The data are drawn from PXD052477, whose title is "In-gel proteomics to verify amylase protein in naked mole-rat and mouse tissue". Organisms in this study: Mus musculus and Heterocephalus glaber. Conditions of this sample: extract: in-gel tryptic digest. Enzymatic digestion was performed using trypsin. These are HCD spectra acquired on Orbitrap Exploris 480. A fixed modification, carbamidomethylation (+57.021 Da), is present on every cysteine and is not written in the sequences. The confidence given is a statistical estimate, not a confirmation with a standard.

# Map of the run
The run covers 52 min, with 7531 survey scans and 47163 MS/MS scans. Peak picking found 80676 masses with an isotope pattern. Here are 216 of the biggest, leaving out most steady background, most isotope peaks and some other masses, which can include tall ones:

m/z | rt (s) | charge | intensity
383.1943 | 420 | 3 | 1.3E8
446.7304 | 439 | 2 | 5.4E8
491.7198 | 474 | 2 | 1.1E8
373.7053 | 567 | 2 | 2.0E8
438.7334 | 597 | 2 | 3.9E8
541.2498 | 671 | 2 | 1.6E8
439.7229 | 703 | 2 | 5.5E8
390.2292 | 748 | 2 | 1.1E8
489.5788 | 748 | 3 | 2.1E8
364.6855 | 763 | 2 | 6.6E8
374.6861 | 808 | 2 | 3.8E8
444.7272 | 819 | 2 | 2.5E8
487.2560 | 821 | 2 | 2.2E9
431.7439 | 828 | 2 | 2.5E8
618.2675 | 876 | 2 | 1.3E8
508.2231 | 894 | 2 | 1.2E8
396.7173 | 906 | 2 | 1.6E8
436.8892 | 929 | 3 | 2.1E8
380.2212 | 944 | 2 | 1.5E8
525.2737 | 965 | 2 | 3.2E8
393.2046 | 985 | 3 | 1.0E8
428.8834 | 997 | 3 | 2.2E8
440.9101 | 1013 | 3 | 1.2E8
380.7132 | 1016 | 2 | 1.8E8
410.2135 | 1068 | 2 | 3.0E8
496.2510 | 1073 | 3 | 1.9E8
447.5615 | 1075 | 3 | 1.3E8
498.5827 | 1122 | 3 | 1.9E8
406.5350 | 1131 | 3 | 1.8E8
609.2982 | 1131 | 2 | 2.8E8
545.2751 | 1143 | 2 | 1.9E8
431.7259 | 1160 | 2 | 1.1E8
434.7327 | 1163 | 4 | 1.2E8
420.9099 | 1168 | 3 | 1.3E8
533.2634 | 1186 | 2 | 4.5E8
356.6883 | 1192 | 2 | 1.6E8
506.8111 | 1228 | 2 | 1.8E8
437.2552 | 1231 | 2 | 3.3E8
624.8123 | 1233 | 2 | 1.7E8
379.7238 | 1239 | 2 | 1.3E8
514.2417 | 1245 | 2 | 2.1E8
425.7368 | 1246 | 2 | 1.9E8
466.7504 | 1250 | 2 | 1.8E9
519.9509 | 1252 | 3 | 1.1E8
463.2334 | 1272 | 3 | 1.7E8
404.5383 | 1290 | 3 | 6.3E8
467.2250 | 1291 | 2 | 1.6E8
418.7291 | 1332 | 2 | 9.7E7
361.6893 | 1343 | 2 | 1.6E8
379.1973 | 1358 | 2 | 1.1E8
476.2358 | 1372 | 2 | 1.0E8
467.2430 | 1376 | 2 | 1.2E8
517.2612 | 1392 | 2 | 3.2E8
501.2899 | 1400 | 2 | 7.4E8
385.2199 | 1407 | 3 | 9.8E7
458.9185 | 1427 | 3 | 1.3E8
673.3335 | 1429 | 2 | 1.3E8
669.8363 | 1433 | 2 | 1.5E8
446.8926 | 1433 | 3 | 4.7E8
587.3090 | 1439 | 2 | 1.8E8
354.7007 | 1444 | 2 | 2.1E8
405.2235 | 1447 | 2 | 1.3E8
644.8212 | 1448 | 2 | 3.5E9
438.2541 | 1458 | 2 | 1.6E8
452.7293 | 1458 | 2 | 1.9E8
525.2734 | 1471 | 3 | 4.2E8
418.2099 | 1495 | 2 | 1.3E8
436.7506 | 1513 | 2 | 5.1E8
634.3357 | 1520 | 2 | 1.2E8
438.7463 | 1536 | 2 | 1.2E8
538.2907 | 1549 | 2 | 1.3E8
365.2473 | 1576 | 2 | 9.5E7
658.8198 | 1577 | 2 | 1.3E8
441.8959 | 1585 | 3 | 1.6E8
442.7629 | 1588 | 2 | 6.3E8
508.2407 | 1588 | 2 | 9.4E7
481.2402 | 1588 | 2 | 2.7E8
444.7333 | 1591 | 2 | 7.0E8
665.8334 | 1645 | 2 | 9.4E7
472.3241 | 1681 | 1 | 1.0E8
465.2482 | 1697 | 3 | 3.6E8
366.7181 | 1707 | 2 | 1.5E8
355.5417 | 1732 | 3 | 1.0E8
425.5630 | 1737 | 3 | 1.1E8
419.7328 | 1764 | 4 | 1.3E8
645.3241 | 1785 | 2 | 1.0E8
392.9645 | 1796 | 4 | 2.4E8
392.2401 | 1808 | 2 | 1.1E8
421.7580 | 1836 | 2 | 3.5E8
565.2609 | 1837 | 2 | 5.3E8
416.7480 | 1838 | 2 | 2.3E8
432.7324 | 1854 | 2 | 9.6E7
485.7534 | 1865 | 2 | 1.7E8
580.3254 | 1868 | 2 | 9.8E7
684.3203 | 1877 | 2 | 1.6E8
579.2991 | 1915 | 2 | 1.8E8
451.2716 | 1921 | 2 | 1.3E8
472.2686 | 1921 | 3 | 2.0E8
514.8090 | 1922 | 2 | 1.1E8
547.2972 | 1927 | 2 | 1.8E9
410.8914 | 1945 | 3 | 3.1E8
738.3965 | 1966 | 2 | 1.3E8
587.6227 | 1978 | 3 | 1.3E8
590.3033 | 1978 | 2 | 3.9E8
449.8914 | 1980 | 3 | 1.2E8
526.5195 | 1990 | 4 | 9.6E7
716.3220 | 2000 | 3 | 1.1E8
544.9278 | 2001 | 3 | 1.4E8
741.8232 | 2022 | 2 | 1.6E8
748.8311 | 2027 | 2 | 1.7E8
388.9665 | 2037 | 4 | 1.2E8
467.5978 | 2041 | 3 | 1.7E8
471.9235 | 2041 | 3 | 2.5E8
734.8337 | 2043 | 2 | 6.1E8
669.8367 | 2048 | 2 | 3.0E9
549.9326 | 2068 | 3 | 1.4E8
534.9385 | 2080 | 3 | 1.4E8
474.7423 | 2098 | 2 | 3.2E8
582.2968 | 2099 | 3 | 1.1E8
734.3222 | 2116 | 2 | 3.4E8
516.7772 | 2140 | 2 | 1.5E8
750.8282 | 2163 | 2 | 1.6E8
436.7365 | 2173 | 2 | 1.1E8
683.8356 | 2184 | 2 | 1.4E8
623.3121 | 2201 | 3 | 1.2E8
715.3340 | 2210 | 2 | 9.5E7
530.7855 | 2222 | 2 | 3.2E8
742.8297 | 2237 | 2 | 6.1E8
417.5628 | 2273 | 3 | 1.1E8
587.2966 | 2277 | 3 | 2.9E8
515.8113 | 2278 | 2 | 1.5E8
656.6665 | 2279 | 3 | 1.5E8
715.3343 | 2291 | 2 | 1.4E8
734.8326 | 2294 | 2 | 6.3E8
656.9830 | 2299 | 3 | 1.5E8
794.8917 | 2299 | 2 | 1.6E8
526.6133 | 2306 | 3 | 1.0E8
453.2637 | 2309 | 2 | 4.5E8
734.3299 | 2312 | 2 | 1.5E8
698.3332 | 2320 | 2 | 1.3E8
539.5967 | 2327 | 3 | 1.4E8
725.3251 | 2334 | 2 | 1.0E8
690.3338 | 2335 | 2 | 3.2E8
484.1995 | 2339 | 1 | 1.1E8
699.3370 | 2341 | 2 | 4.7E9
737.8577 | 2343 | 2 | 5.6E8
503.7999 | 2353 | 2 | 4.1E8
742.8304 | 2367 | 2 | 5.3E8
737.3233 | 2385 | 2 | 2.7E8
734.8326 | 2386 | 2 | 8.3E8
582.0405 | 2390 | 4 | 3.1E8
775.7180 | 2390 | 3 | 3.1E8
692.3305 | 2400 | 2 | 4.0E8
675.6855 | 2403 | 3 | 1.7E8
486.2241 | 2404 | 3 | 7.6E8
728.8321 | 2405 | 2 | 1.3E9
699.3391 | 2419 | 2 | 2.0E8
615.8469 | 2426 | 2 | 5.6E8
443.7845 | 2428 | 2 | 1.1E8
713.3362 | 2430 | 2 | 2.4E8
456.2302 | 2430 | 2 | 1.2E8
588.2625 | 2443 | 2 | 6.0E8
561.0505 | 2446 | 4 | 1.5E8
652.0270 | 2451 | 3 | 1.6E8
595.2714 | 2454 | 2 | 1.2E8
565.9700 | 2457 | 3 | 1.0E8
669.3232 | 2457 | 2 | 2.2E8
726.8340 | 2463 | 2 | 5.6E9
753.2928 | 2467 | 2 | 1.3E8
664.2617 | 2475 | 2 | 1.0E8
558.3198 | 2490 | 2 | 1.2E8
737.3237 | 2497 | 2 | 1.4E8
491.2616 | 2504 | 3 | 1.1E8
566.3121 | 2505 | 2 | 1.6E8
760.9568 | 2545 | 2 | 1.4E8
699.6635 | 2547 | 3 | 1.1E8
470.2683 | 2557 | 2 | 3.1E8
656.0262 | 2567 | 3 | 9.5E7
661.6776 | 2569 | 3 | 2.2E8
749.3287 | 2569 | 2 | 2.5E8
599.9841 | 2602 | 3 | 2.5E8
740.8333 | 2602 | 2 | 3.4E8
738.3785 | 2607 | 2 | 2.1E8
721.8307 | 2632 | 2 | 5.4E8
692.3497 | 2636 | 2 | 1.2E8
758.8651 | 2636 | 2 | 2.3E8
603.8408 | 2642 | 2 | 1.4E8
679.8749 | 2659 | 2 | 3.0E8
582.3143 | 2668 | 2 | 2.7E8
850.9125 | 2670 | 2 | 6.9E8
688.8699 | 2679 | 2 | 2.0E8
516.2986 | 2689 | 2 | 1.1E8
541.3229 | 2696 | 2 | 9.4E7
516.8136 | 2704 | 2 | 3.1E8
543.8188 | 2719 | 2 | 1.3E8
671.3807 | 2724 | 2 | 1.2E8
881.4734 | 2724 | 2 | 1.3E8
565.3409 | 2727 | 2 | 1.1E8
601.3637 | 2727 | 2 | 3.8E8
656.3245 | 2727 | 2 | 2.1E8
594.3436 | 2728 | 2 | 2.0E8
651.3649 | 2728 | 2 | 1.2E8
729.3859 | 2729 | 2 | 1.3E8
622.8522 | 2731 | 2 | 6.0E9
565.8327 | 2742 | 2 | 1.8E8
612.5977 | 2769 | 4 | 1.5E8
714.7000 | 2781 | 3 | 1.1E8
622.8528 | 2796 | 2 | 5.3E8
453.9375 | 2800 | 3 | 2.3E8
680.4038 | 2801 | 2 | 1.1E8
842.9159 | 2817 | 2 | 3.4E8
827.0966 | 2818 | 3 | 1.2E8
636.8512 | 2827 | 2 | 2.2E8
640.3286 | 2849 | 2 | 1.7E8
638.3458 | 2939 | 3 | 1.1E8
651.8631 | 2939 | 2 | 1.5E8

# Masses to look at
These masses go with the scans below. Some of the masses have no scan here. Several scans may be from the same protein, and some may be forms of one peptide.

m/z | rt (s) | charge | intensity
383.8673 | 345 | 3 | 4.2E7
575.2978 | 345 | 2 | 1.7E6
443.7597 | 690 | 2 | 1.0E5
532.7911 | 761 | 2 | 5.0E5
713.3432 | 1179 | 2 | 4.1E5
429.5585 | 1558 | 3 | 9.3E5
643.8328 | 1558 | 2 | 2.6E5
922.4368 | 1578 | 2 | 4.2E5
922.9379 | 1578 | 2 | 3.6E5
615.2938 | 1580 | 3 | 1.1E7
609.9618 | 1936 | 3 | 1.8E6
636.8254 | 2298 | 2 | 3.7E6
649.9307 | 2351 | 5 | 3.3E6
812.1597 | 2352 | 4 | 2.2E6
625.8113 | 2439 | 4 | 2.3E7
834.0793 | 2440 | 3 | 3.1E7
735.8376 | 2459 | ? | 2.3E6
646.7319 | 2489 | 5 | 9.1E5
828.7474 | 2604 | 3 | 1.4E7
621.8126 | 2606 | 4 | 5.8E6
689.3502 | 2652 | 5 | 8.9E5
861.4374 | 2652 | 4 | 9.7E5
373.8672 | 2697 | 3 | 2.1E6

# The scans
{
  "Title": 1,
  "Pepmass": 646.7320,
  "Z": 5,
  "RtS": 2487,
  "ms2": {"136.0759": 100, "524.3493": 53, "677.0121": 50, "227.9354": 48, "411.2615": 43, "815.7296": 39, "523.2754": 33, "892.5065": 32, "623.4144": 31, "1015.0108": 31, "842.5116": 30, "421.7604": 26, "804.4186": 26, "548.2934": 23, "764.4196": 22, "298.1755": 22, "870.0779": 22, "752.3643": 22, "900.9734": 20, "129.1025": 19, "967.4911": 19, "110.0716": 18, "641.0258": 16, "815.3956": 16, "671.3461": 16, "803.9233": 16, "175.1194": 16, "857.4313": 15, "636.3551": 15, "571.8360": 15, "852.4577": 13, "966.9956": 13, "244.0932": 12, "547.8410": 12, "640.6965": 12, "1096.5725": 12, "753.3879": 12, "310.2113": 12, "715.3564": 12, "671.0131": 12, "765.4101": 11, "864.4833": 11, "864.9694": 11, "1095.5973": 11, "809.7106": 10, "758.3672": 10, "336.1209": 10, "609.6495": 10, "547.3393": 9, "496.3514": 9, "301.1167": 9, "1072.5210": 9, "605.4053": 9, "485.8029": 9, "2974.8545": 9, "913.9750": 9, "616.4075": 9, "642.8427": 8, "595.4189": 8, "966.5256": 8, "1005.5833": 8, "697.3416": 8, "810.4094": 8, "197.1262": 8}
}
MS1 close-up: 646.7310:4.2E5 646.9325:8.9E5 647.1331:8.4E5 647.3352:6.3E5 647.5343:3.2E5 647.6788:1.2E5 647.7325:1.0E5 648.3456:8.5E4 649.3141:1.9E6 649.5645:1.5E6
Annotated peaks:
mz,ion
175.1194,y1
523.2754,y4
636.3551,y5
764.4196,y6
892.5065,y7
1005.5833,y8
571.8360,y9^2+
753.3879,y12^2+
803.9233,y13^2+
900.9734,y15^2+
1015.0108,y17^2+
677.0121,y17^3+
1072.5210,y18^2+
715.3564,y18^3+
815.3956,y21^3+
298.1755,b3
411.2615,b4
524.3493,b5
623.4144,b6
605.4053,b6-H2O
496.3514,a5
595.4189,a6
244.0932,int(DQ)
301.1167,int(GDQ)
310.2113,int(PVL)
336.1209,int(YGD)
110.0716,imm. H
136.0759,imm. Y
804.4186,y13^2+ M+1
815.7296,y21^3+ M+1
Candidate: TPVLIVYGDQDPMGHTSFEHLKQLPNHR
P(correct): 99%
Close rivals: -

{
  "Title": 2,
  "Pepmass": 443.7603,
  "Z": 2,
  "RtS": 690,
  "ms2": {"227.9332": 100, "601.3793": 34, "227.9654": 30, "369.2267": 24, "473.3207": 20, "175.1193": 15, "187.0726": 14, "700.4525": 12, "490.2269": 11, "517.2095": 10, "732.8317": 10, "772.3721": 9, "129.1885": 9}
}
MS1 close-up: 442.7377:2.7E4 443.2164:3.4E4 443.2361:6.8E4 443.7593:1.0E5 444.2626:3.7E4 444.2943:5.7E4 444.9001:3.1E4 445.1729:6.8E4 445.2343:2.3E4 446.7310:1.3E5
Annotated peaks:
mz,ion
175.1193,y1
473.3207,y4
601.3793,y5
700.4525,y6
187.0726,b2
Candidate: DAVQAVKR
P(correct): 99%
Close rivals: -

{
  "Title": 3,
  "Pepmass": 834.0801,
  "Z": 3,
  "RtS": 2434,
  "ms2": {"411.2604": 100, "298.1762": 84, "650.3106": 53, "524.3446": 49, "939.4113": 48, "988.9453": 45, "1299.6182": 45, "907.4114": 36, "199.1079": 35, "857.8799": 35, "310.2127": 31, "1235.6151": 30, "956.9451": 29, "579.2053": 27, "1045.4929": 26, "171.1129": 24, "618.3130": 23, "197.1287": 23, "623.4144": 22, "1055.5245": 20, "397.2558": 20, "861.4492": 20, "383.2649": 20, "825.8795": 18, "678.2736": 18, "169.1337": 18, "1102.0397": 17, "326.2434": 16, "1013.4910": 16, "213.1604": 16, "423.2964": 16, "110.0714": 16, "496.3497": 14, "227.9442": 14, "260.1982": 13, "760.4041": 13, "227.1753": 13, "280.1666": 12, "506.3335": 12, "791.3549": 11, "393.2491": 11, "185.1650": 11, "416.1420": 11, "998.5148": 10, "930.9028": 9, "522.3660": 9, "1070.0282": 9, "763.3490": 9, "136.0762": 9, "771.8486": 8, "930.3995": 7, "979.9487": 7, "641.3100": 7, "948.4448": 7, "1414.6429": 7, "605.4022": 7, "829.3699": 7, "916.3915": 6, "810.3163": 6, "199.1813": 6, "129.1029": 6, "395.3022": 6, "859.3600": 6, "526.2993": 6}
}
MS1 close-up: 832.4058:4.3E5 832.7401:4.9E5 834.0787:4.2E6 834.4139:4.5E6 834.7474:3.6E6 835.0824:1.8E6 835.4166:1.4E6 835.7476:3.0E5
Relative to scan 1, the neutral mass is about 729.41 Da lighter. The peaks in common include scan 1's b3, b4, b5 and b6. Shifted by that mass, divided by the ion's charge: that scan's y17^2+ to 650.3106 (y11^2+ here).
Annotated peaks:
mz,ion
260.1982,y2
397.2558,y3
526.2993,y4
760.4041,y6
861.4492,y7
998.5148,y8
1055.5245,y9
1299.6182,y11
650.3106,y11^2+
1414.6429,y12
771.8486,y13^2+
829.3699,y14^2+
857.8799,y15^2+
939.4113,y16^2+
988.9453,y17^2+
1045.4929,y18^2+
1102.0397,y19^2+
199.1079,b2
298.1762,b3
411.2604,b4
524.3446,b5
623.4144,b6
129.1029,y1-H2O
1235.6151,y11-CH4SO
618.3130,y11-CH4SO^2+
641.3100,y11-H2O^2+
763.3490,y13-NH3^2+
825.8795,y15-CH4SO^2+
907.4114,y16-CH4SO^2+
930.3995,y16-H2O^2+
930.9028,y16-NH3^2+
956.9451,y17-CH4SO^2+
979.9487,y17-H2O^2+
1013.4910,y18-CH4SO^2+
1070.0282,y19-CH4SO^2+
280.1666,b3-H2O
393.2491,b4-H2O
506.3335,b5-H2O
605.4022,b6-H2O
171.1129,a2
383.2649,a4
496.3497,a5
169.1337,int(PV-CO)
185.1650,int(VL-CO)
197.1287,int(PV)
199.1813,int(LI-CO)
213.1604,int(VL)
227.1753,int(LI)
310.2127,int(PVL)
326.2434,int(VLI)
416.1420,int(GDQD)
423.2964,int(PVLI)
522.3660,int(PVLIV)
110.0714,imm. H
136.0762,imm. Y
Candidate: TPVLIVYGDQDPM(+15.99)GHTSFEHLK
P(correct): 99%
Close rivals: -

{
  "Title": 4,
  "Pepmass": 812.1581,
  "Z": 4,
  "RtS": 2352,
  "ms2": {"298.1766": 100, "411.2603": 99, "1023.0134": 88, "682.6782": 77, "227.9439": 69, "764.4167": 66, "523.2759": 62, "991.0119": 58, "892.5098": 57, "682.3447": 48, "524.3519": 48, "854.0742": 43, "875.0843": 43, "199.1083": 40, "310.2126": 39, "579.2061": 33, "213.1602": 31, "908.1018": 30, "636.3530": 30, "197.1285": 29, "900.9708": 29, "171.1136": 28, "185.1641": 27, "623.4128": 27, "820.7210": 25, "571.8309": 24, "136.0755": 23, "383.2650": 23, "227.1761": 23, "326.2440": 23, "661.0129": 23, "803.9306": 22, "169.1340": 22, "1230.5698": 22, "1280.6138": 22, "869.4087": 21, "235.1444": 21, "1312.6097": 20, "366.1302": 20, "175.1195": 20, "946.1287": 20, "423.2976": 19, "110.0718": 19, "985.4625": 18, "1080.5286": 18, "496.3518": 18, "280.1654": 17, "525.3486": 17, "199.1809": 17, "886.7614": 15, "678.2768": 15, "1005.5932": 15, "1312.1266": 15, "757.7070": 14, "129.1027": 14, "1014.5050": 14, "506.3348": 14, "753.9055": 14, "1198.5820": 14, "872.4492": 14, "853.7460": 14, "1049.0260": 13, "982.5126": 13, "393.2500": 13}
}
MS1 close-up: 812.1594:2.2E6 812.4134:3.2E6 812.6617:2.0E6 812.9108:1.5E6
Compared with scan 1, the neutral mass is about 15.98 Da heavier. The peaks in common include that scan's y4, y5, y6, y7, y8, y9^2+, y13^2+ and y15^2+. Shifted by that mass, divided by the ion's charge: that scan's y17^2+ to 1023.0134, y17^3+ to 682.3447, y18^2+ to 1080.5286, y21^3+ to 820.7210.
Annotated peaks:
mz,ion
175.1195,y1
523.2759,y4
636.3530,y5
764.4167,y6
892.5098,y7
1005.5932,y8
571.8309,y9^2+
803.9306,y13^2+
872.4492,y14^2+
900.9708,y15^2+
1023.0134,y17^2+
682.3447,y17^3+
1080.5286,y18^2+
1230.5698,y21^2+
820.7210,y21^3+
1312.1266,y22^2+
875.0843,y22^3+
908.1018,y23^3+
199.1083,b2
298.1766,b3
411.2603,b4
524.3519,b5
623.4128,b6
991.0119,y17-CH4SO^2+
1014.5050,y17-NH3^2+
1198.5820,y21-CH4SO^2+
280.1654,b3-H2O
393.2500,b4-H2O
506.3348,b5-H2O
171.1136,a2
383.2650,a4
496.3518,a5
169.1340,int(PV-CO)
185.1641,int(VL-CO)
197.1285,int(PV)
199.1809,int(LI-CO)
213.1602,int(VL)
227.1761,int(LI)
310.2126,int(PVL)
326.2440,int(VLI)
423.2976,int(PVLI)
110.0718,imm. H
136.0755,imm. Y
682.6782,y17^3+ M+1
Candidate: TPVLIVYGDQDPM(+15.99)GHTSFEHLKQLPNHR
P(correct): 99%
Close rivals: -

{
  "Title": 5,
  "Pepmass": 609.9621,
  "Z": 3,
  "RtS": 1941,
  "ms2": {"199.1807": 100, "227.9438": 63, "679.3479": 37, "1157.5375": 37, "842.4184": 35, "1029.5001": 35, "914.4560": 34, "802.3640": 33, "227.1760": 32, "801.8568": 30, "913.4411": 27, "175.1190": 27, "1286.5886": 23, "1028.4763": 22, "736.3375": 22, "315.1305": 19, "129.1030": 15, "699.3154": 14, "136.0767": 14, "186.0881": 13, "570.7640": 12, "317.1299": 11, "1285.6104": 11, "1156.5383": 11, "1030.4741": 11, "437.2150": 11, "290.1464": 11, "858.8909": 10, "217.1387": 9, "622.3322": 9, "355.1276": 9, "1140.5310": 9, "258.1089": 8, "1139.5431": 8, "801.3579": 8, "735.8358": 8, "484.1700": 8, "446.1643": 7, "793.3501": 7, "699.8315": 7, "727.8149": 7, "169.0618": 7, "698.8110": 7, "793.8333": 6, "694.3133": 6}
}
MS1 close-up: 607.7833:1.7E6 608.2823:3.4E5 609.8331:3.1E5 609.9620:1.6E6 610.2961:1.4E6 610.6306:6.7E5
Annotated peaks:
mz,ion
175.1190,y1
290.1464,y2
437.2150,y3
622.3322,y5
679.3479,y6
842.4184,y7
1028.4763,y9
1156.5383,y10
735.8358,y13^2+
801.3579,y14^2+
227.1760,b2
698.8110,y12-NH3^2+
199.1807,a2
186.0881,int(GQ)
258.1089,int(QE)
315.1305,int(GQE)
317.1299,int(MGQ)
136.0767,imm. Y
Candidate: IIMGQEQDAYGGKFDR
P(correct): 99%
Close rivals: -

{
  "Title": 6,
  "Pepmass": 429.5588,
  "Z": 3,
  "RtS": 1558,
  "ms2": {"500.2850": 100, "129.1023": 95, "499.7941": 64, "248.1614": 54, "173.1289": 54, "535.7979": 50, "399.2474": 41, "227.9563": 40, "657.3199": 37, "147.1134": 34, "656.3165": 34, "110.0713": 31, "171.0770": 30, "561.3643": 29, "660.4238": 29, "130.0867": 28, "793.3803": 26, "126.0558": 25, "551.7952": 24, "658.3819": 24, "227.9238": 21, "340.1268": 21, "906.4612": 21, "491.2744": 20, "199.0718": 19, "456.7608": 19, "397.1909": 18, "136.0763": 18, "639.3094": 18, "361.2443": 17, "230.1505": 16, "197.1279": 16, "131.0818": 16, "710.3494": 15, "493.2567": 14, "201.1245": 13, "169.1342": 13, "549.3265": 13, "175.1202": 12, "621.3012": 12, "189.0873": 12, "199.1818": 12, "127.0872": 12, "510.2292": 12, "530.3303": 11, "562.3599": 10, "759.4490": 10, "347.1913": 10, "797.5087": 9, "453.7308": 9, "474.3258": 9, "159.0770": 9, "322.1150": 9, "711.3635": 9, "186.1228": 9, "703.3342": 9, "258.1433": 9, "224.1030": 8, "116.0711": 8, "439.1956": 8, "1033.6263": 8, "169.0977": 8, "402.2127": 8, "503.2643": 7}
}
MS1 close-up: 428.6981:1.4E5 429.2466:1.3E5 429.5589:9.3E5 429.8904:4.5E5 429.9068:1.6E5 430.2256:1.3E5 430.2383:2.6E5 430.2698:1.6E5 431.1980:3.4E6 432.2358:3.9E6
Annotated peaks:
mz,ion
147.1134,y1
248.1614,y2
361.2443,y3
474.3258,y4
561.3643,y5
660.4238,y6
399.2474,y7^2+
456.7608,y8^2+
500.2850,y9^2+
535.7979,y10^2+
129.1023,y1-H2O
130.0867,y1-NH3
230.1505,y2-H2O
116.0711,y2-NH3^2+
491.2744,y9-H2O^2+
199.0718,b2-H2O
189.0873,a2
322.1150,int(SDH-H2O)
340.1268,int(SDH)
439.1956,int(SDHV)
110.0713,imm. H
Candidate: ESASDHVSLITK
P(correct): 99%
Close rivals: -

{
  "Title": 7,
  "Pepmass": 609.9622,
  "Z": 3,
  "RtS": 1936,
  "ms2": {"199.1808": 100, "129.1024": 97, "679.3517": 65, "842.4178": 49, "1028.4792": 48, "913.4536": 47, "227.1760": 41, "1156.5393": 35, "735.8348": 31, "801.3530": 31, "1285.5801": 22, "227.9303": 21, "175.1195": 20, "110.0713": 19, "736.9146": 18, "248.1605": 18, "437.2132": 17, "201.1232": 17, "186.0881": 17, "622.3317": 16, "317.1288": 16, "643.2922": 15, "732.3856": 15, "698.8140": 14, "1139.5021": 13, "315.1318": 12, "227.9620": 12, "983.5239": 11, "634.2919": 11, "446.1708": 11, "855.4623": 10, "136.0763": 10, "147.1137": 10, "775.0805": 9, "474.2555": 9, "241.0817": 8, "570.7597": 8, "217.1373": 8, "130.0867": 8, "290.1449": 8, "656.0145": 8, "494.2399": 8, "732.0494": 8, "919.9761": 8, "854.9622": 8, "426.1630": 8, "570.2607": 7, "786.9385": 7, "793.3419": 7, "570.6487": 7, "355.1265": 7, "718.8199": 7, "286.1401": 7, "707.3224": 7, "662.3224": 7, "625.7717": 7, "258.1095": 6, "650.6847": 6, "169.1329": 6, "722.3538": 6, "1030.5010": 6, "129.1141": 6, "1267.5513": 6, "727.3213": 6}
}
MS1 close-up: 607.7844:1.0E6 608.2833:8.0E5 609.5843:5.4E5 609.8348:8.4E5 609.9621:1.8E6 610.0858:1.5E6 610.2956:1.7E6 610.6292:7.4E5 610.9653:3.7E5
Same precursor as scan 5 and at about the same time. Recurring here: scan 5's y3, y5, y6, y7, y9, y10, y13^2+ and y14^2+.
Annotated peaks:
mz,ion
175.1195,y1
290.1449,y2
437.2132,y3
622.3317,y5
679.3517,y6
842.4178,y7
913.4536,y8
1028.4792,y9
1156.5393,y10
1285.5801,y11
643.2922,y11^2+
707.3224,y12^2+
735.8348,y13^2+
801.3530,y14^2+
227.1760,b2
662.3224,y6-NH3
1139.5021,y10-NH3
570.2607,y10-NH3^2+
634.2919,y11-H2O^2+
698.8140,y12-NH3^2+
727.3213,y13-NH3^2+
199.1808,a2
186.0881,int(GQ)
258.1095,int(QE)
315.1318,int(GQE)
317.1288,int(MGQ)
446.1708,int(MGQE)
129.1141,imm. R
136.0763,imm. Y
570.7597,y10-NH3^2+ M+1
Candidate: IIMGQEQDAYGGKFDR
P(correct): 99%
Close rivals: -

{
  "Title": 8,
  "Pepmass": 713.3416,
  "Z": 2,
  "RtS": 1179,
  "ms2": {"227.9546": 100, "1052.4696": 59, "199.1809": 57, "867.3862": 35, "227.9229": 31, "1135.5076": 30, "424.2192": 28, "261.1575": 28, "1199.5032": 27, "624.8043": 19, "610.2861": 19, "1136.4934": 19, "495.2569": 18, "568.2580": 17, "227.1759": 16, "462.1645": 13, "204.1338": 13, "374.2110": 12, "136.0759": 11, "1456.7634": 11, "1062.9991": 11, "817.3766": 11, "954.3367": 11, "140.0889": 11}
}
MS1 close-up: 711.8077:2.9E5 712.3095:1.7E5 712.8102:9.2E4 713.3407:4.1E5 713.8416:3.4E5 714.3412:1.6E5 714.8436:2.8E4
Annotated peaks:
mz,ion
204.1338,y2
261.1575,y3
424.2192,y4
495.2569,y5
610.2861,y6
867.3862,y8
1052.4696,y10
1199.5032,y11
227.1759,b2
374.2110,b3
1135.5076,y11-CH4SO
199.1809,a2
462.1645,int(M(+15.99)GQE)
136.0759,imm. Y
Candidate: IIM(+15.99)GQEQDAYGGK
P(correct): 99%
Close rivals: -

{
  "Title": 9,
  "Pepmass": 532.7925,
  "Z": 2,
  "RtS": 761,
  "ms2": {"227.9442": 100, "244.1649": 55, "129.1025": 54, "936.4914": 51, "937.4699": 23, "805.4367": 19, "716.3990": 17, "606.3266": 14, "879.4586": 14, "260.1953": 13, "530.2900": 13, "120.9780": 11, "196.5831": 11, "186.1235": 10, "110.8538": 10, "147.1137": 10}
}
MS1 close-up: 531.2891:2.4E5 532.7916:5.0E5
Annotated peaks:
mz,ion
147.1137,y1
244.1649,y2
530.2900,y5
716.3990,y7
879.4586,y8
936.4914,y9
186.1235,b2
606.3266,b6
129.1025,y1-H2O
Candidate: KGYSVASQPK
P(correct): 99%
Close rivals: -

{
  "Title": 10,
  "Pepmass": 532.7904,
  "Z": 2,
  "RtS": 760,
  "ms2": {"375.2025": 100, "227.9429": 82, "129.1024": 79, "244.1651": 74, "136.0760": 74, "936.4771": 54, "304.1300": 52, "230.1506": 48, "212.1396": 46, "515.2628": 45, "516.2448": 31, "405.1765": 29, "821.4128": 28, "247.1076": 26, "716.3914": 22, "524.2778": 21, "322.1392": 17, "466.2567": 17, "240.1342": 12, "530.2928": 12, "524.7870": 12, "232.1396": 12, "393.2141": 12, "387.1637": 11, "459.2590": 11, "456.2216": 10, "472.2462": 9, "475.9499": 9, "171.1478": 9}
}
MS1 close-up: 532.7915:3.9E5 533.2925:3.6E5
The same precursor as scan 9 and at about the same time. Recurring here: scan 9's y2, y5, y7 and y9.
Annotated peaks:
mz,ion
244.1651,y2
459.2590,y4
530.2928,y5
716.3914,y7
936.4771,y9
821.4128,b8
129.1024,y1-H2O
524.2778,parent-NH3^2+
136.0760,imm. Y
Candidate: KGYSVASQPK
P(correct): 99%
Close rivals: -

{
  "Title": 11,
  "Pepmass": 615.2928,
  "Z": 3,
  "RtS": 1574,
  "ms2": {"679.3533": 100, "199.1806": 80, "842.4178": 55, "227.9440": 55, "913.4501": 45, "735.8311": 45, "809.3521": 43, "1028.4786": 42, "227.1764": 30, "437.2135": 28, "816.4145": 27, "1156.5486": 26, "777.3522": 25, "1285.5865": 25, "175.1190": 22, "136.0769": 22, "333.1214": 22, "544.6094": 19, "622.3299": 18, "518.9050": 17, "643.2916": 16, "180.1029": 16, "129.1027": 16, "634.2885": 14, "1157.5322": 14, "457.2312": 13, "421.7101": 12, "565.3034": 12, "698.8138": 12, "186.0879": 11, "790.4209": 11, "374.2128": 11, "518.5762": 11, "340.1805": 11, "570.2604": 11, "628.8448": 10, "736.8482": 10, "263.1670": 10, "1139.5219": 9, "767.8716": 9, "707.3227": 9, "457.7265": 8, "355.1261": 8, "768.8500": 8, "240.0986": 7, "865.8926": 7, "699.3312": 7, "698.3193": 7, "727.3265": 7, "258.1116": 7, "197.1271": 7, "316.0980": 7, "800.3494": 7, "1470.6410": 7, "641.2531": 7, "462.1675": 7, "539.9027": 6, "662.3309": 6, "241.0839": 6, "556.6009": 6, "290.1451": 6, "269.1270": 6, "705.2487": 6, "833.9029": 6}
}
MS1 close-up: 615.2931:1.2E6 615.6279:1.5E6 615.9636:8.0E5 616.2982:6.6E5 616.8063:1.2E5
Against scan 7, the neutral mass is about 15.99 Da heavier. The peaks in common include scan 7's y7, y8, y9, y10, y11, y11^2+, y12^2+ and y13^2+. Shifted by that mass, divided by the ion's charge: scan 7's y14^2+ to 809.3521.
Annotated peaks:
mz,ion
175.1190,y1
290.1451,y2
437.2135,y3
565.3034,y4
622.3299,y5
679.3533,y6
340.1805,y6^2+
842.4178,y7
421.7101,y7^2+
913.4501,y8
457.2312,y8^2+
1028.4786,y9
1156.5486,y10
1285.5865,y11
643.2916,y11^2+
707.3227,y12^2+
1470.6410,y13
735.8311,y13^2+
809.3521,y14^2+
539.9027,y14^3+
865.8926,y15^2+
227.1764,b2
374.2128,b3
662.3309,y6-NH3
1139.5219,y10-NH3
570.2604,y10-NH3^2+
634.2885,y11-H2O^2+
698.3193,y12-H2O^2+
698.8138,y12-NH3^2+
727.3265,y13-NH3^2+
777.3522,y14-CH4SO^2+
800.3494,y14-H2O^2+
768.8500,b14-H2O^2+
199.1806,a2
186.0879,int(GQ)
333.1214,int(M(+15.99)GQ)
462.1675,int(M(+15.99)GQE)
136.0769,imm. Y
Candidate: IIM(+15.99)GQEQDAYGGKFDR
P(correct): 99%
Close rivals: -

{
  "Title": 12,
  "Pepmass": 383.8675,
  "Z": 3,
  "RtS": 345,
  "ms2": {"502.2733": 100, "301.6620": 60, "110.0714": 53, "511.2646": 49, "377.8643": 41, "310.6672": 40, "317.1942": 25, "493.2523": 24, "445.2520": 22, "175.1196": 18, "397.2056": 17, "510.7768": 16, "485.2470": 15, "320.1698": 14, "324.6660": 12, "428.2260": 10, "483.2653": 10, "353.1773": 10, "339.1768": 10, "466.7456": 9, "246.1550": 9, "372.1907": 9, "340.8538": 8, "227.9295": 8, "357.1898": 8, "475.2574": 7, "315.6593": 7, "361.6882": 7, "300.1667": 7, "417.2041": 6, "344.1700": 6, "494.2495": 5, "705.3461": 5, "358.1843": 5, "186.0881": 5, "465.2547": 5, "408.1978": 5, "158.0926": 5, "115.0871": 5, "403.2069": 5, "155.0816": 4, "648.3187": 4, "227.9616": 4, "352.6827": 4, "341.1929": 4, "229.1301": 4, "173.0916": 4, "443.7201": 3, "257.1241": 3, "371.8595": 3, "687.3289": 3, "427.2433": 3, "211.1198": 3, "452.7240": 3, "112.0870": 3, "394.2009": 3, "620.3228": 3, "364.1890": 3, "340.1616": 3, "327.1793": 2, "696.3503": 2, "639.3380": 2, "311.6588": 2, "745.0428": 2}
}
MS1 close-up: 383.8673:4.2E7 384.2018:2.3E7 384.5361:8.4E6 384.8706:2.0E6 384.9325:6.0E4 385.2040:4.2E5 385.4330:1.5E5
Annotated peaks:
mz,ion
175.1196,y1
246.1550,y2
317.1942,y3
445.2520,y4
502.2733,y5
639.3380,y6
320.1698,y6^2+
696.3503,y7
397.2056,y8^2+
475.2574,y9^2+
510.7768,y10^2+
340.8538,y10^3+
357.1898,b3
511.2646,b5
648.3187,b6
324.6660,b6^2+
705.3461,b7
353.1773,b7^2+
417.2041,b8^2+
452.7240,b9^2+
158.0926,y1-NH3
229.1301,y2-NH3
300.1667,y3-NH3
427.2433,y4-H2O
428.2260,y4-NH3
485.2470,y5-NH3
311.6588,y6-NH3^2+
466.7456,y9-NH3^2+
339.1768,b3-H2O
340.1616,b3-NH3
493.2523,b5-H2O
315.6593,b6-H2O^2+
687.3289,b7-H2O
344.1700,b7-H2O^2+
408.1978,b8-H2O^2+
443.7201,b9-H2O^2+
173.0916,a2
483.2653,a5
620.3228,a6
377.8643,parent-H2O^3+
155.0816,int(PG)
186.0881,int(GQ)
257.1241,int(GQA)
110.0714,imm. H
112.0870,imm. R-NH3
Candidate: EARPGHGQAAR
P(correct): 99%
Close rivals: -

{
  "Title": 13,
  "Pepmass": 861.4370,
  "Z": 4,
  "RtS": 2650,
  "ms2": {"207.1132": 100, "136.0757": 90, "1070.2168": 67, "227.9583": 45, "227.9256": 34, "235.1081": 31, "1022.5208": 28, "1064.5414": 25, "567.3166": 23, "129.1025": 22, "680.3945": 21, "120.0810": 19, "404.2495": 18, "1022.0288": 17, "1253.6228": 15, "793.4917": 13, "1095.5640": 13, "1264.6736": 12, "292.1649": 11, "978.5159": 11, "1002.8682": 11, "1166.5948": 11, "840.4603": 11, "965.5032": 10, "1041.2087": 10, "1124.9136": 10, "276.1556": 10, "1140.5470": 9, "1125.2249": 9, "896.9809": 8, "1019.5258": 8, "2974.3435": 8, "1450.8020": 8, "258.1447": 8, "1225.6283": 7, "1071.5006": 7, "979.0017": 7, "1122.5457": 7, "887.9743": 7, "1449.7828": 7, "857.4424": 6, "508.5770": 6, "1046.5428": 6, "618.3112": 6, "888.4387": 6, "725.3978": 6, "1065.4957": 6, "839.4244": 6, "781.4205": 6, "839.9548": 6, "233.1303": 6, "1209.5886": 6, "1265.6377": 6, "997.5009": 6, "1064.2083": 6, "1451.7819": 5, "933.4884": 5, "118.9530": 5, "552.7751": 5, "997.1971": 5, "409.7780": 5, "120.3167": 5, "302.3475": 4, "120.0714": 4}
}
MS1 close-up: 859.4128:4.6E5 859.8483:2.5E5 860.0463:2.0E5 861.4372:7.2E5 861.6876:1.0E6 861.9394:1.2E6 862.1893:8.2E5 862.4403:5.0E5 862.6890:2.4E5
Annotated peaks:
mz,ion
276.1556,y2
404.2495,y3
567.3166,y4
680.3945,y5
793.4917,y6
1264.6736,y10
1449.7828,y12
725.3978,y12^2+
839.9548,y14^2+
896.9809,y15^2+
978.5159,y16^2+
1022.0288,y17^2+
1095.5640,y18^2+
1002.8682,y25^3+
1041.2087,y26^3+
1070.2168,y27^3+
235.1081,b2
1140.5470,b10
1253.6228,b11
129.1025,y1-H2O
258.1447,y2-H2O
887.9743,y15-H2O^2+
1122.5457,b10-H2O
618.3112,b11-H2O^2+
207.1132,a2
1225.6283,a11
292.1649,int(YK)
120.0810,imm. F
136.0757,imm. Y
840.4603,y14^2+ M+1
Candidate: AYSDLSRPYSLFSYNTQGKDNELLLYKEK
P(correct): 99%
Close rivals: -

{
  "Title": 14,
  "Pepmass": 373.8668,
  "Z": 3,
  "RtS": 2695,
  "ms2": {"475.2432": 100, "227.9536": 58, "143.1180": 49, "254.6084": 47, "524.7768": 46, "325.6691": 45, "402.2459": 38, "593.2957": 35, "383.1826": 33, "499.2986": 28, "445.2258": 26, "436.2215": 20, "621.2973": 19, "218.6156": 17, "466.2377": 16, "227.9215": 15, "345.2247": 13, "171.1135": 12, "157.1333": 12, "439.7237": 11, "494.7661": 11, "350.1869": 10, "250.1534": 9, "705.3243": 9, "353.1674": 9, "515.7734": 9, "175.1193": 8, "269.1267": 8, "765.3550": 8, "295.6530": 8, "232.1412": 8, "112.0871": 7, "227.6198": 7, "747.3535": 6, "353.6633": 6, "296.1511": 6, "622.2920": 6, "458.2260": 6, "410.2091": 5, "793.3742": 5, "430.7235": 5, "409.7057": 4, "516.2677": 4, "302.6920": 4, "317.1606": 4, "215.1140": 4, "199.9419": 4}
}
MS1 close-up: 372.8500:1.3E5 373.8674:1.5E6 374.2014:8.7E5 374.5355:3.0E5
Annotated peaks:
mz,ion
175.1193,y1
232.1412,y2
345.2247,y3
402.2459,y4
499.2986,y5
250.1534,y5^2+
765.3550,y7
383.1826,y7^2+
439.7237,y8^2+
475.2432,y9^2+
524.7768,y10^2+
350.1869,y10^3+
171.1135,b2
621.2973,b6
215.1140,y2-NH3
747.3535,y7-H2O
430.7235,y8-H2O^2+
466.2377,y9-H2O^2+
515.7734,y10-H2O^2+
516.2677,y10-NH3^2+
143.1180,a2
593.2957,a6
112.0871,imm. R-NH3
Candidate: AVAIDLPGLGR + a calcium ion in place of two protons (+37.947 Da) (site open)
P(correct): 90%
Close rivals: -

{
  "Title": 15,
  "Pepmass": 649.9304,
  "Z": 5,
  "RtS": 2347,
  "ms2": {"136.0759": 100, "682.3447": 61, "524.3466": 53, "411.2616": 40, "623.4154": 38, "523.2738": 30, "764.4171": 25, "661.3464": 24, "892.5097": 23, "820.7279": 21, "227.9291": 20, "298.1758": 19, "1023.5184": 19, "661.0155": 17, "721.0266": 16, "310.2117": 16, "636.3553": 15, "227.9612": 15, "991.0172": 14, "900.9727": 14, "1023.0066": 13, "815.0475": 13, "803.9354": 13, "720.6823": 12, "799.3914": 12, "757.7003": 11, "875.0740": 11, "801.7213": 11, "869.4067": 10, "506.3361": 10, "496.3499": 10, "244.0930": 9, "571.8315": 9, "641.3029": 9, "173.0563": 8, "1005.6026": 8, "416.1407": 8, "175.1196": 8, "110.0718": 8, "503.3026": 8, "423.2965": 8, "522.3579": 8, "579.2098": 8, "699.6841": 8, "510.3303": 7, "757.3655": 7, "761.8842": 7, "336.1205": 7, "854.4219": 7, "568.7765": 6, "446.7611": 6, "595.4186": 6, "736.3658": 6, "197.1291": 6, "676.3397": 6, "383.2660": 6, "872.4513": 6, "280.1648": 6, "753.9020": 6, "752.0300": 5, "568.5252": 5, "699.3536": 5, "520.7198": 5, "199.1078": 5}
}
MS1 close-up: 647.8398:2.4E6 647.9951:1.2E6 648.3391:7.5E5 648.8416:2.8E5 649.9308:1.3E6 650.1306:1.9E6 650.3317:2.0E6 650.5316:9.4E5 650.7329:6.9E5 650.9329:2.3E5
The same neutral mass as scan 4, at another charge and at about the same time. Shared peaks include that scan's y9^2+, y13^2+, y14^2+, y15^2+, y17^2+, y17^3+, y21^3+ and y22^3+.
Annotated peaks:
mz,ion
175.1196,y1
523.2738,y4
636.3553,y5
764.4171,y6
892.5097,y7
446.7611,y7^2+
1005.6026,y8
503.3026,y8^2+
571.8315,y9^2+
803.9354,y13^2+
872.4513,y14^2+
900.9727,y15^2+
1023.0066,y17^2+
682.3447,y17^3+
720.6823,y18^3+
801.7213,y20^3+
820.7279,y21^3+
875.0740,y22^3+
199.1078,b2
298.1758,b3
411.2616,b4
524.3466,b5
623.4154,b6
991.0172,y17-CH4SO^2+
280.1648,b3-H2O
506.3361,b5-H2O
383.2660,a4
496.3499,a5
595.4186,a6
173.0563,int(GD)
197.1291,int(PV)
244.0930,int(DQ)
310.2117,int(PVL)
336.1205,int(YGD)
416.1407,int(GDQD)
423.2965,int(PVLI)
110.0718,imm. H
136.0759,imm. Y
Candidate: TPVLIVYGDQDPM(+15.99)GHTSFEHLKQLPNHR
P(correct): 99%
Close rivals: -

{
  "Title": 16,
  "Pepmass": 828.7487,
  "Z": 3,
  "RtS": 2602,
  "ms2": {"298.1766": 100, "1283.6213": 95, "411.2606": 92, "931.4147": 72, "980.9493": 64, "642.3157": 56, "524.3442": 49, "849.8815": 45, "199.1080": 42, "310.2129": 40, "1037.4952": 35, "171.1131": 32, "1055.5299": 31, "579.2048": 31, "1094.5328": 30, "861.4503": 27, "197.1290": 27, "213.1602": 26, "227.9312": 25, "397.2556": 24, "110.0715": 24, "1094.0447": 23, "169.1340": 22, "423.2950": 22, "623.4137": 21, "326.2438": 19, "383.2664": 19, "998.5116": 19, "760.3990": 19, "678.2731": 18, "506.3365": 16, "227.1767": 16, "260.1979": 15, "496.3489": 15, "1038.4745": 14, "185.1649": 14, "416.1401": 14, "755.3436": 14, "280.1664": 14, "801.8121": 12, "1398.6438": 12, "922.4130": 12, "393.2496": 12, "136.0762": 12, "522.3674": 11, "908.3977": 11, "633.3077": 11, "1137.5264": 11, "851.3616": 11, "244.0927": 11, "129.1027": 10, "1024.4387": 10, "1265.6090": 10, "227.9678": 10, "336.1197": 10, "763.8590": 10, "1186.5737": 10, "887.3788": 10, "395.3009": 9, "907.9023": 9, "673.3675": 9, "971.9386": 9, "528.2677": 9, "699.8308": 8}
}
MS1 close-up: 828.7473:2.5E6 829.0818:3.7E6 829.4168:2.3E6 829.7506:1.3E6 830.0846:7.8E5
Relative to scan 3, this peptide measures about 15.99 Da lighter. The peaks in common include scan 3's b5, b6, y2, y3, y6, y7, y8 and y9. Shifted by that mass, divided by the ion's charge: scan 3's y11 to 1283.6213, y11^2+ to 642.3157, y12 to 1398.6438, y13^2+ to 763.8590, y15^2+ to 849.8815.
Annotated peaks:
mz,ion
260.1979,y2
397.2556,y3
673.3675,y5
760.3990,y6
861.4503,y7
998.5116,y8
1055.5299,y9
528.2677,y9^2+
1186.5737,y10
1283.6213,y11
642.3157,y11^2+
1398.6438,y12
699.8308,y12^2+
763.8590,y13^2+
849.8815,y15^2+
931.4147,y16^2+
980.9493,y17^2+
1037.4952,y18^2+
199.1080,b2
298.1766,b3
411.2606,b4
524.3442,b5
623.4137,b6
129.1027,y1-H2O
1265.6090,y11-H2O
633.3077,y11-H2O^2+
755.3436,y13-NH3^2+
922.4130,y16-H2O^2+
971.9386,y17-H2O^2+
280.1664,b3-H2O
393.2496,b4-H2O
506.3365,b5-H2O
171.1131,a2
383.2664,a4
496.3489,a5
169.1340,int(PV-CO)
185.1649,int(VL-CO)
197.1290,int(PV)
213.1602,int(VL)
227.1767,int(LI)
244.0927,int(DQ)
310.2129,int(PVL)
326.2438,int(VLI)
336.1197,int(YGD)
416.1401,int(GDQD)
423.2950,int(PVLI)
522.3674,int(PVLIV)
110.0715,imm. H
136.0762,imm. Y
Candidate: TPVLIVYGDQDPMGHTSFEHLK
P(correct): 99%
Close rivals: -

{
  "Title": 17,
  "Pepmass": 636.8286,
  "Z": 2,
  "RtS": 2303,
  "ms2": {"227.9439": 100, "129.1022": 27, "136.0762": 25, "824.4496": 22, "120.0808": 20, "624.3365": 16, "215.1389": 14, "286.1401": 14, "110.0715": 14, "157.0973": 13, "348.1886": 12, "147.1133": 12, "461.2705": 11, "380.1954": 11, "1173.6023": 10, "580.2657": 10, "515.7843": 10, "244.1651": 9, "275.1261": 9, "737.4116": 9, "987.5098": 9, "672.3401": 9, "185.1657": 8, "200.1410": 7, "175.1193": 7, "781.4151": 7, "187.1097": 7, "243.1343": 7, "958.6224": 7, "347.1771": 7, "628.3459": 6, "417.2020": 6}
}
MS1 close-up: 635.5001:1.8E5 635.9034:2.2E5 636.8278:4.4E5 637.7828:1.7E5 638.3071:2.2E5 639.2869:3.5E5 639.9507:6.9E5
Annotated peaks:
mz,ion
147.1133,y1
348.1886,y4
461.2705,y5
624.3365,y6
737.4116,y7
824.4496,y8
987.5098,y9
157.0973,b2
286.1401,b3
129.1022,a2
136.0762,imm. Y
Candidate: VGEYSLYIGGSK
P(correct): 99%
Close rivals: -

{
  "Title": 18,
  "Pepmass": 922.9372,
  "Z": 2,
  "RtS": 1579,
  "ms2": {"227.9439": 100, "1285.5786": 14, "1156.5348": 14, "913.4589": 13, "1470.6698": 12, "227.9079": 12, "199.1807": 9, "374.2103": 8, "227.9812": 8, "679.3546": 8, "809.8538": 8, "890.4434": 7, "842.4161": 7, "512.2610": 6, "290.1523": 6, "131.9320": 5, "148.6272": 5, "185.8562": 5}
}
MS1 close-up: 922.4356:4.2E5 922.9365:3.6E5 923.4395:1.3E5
Annotated peaks:
mz,ion
679.3546,y6
842.4161,y7
913.4589,y8
1156.5348,y10
1285.5786,y11
1470.6698,y13
374.2103,b3
199.1807,a2
890.4434,parent-CH4SO^2+
Candidate: IIM(+15.99)GQEQDAYGGKFDR as its M+1 isotope
P(correct): 90%
Close rivals: -

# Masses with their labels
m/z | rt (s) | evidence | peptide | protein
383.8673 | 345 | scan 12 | EARPGHGQAAR | Putative protein-lysine deacylase ABHD14B (G5AXN4)
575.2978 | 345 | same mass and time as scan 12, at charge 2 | EARPGHGQAAR | Putative protein-lysine deacylase ABHD14B (G5AXN4)
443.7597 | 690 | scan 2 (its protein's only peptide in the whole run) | DAVQAVKR | Odr4 (rests on one peptide)
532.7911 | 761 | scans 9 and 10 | KGYSVASQPK | Apcs
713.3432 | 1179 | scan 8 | IIM(+15.99)GQEQDAYGGK | Apcs
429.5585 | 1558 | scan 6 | ESASDHVSLITK | Apcs
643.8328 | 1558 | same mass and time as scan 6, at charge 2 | ESASDHVSLITK | Apcs
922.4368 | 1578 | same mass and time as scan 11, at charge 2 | IIM(+15.99)GQEQDAYGGKFDR | Apcs
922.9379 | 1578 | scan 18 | IIM(+15.99)GQEQDAYGGKFDR as its M+1 isotope | Apcs
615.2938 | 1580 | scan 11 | IIM(+15.99)GQEQDAYGGKFDR | Apcs
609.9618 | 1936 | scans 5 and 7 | IIMGQEQDAYGGKFDR | Apcs
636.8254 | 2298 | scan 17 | VGEYSLYIGGSK | Apcs
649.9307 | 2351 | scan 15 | TPVLIVYGDQDPM(+15.99)GHTSFEHLKQLPNHR | Putative protein-lysine deacylase ABHD14B (G5AXN4)
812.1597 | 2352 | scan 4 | TPVLIVYGDQDPM(+15.99)GHTSFEHLKQLPNHR | Putative protein-lysine deacylase ABHD14B (G5AXN4)
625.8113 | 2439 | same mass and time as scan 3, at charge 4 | TPVLIVYGDQDPM(+15.99)GHTSFEHLK | Putative protein-lysine deacylase ABHD14B (G5AXN4)
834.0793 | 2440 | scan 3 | TPVLIVYGDQDPM(+15.99)GHTSFEHLK | Putative protein-lysine deacylase ABHD14B (G5AXN4)
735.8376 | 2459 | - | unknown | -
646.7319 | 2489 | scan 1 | TPVLIVYGDQDPMGHTSFEHLKQLPNHR | Putative protein-lysine deacylase ABHD14B (G5AXN4)
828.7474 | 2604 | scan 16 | TPVLIVYGDQDPMGHTSFEHLK | Putative protein-lysine deacylase ABHD14B (G5AXN4)
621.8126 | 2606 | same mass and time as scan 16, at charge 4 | TPVLIVYGDQDPMGHTSFEHLK | Putative protein-lysine deacylase ABHD14B (G5AXN4)
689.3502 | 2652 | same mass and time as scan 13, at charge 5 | AYSDLSRPYSLFSYNTQGKDNELLLYKEK | Apcs
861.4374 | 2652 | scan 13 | AYSDLSRPYSLFSYNTQGKDNELLLYKEK | Apcs
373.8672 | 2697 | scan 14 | AVAIDLPGLGR + a calcium ion in place of two protons (+37.947 Da) (site open) | Putative protein-lysine deacylase ABHD14B (G5AXN4)

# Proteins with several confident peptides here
- Scans 1, 3, 4, 12, 14, 15 and 16: 4 peptides of Putative protein-lysine deacylase ABHD14B (GW7_07755, G5AXN4, Heterocephalus glaber). These scans cover residues 132-142, 174-184 and 262-289 of its 320 residues.
- Scans 5, 6, 7, 8, 9, 10, 11, 13, 17 and 18: 6 peptides of Pentraxin family member (Apcs, G5BWM2, Heterocephalus glaber). These scans cover residues 33-44, 58-98 and 140-165 of its 223 residues.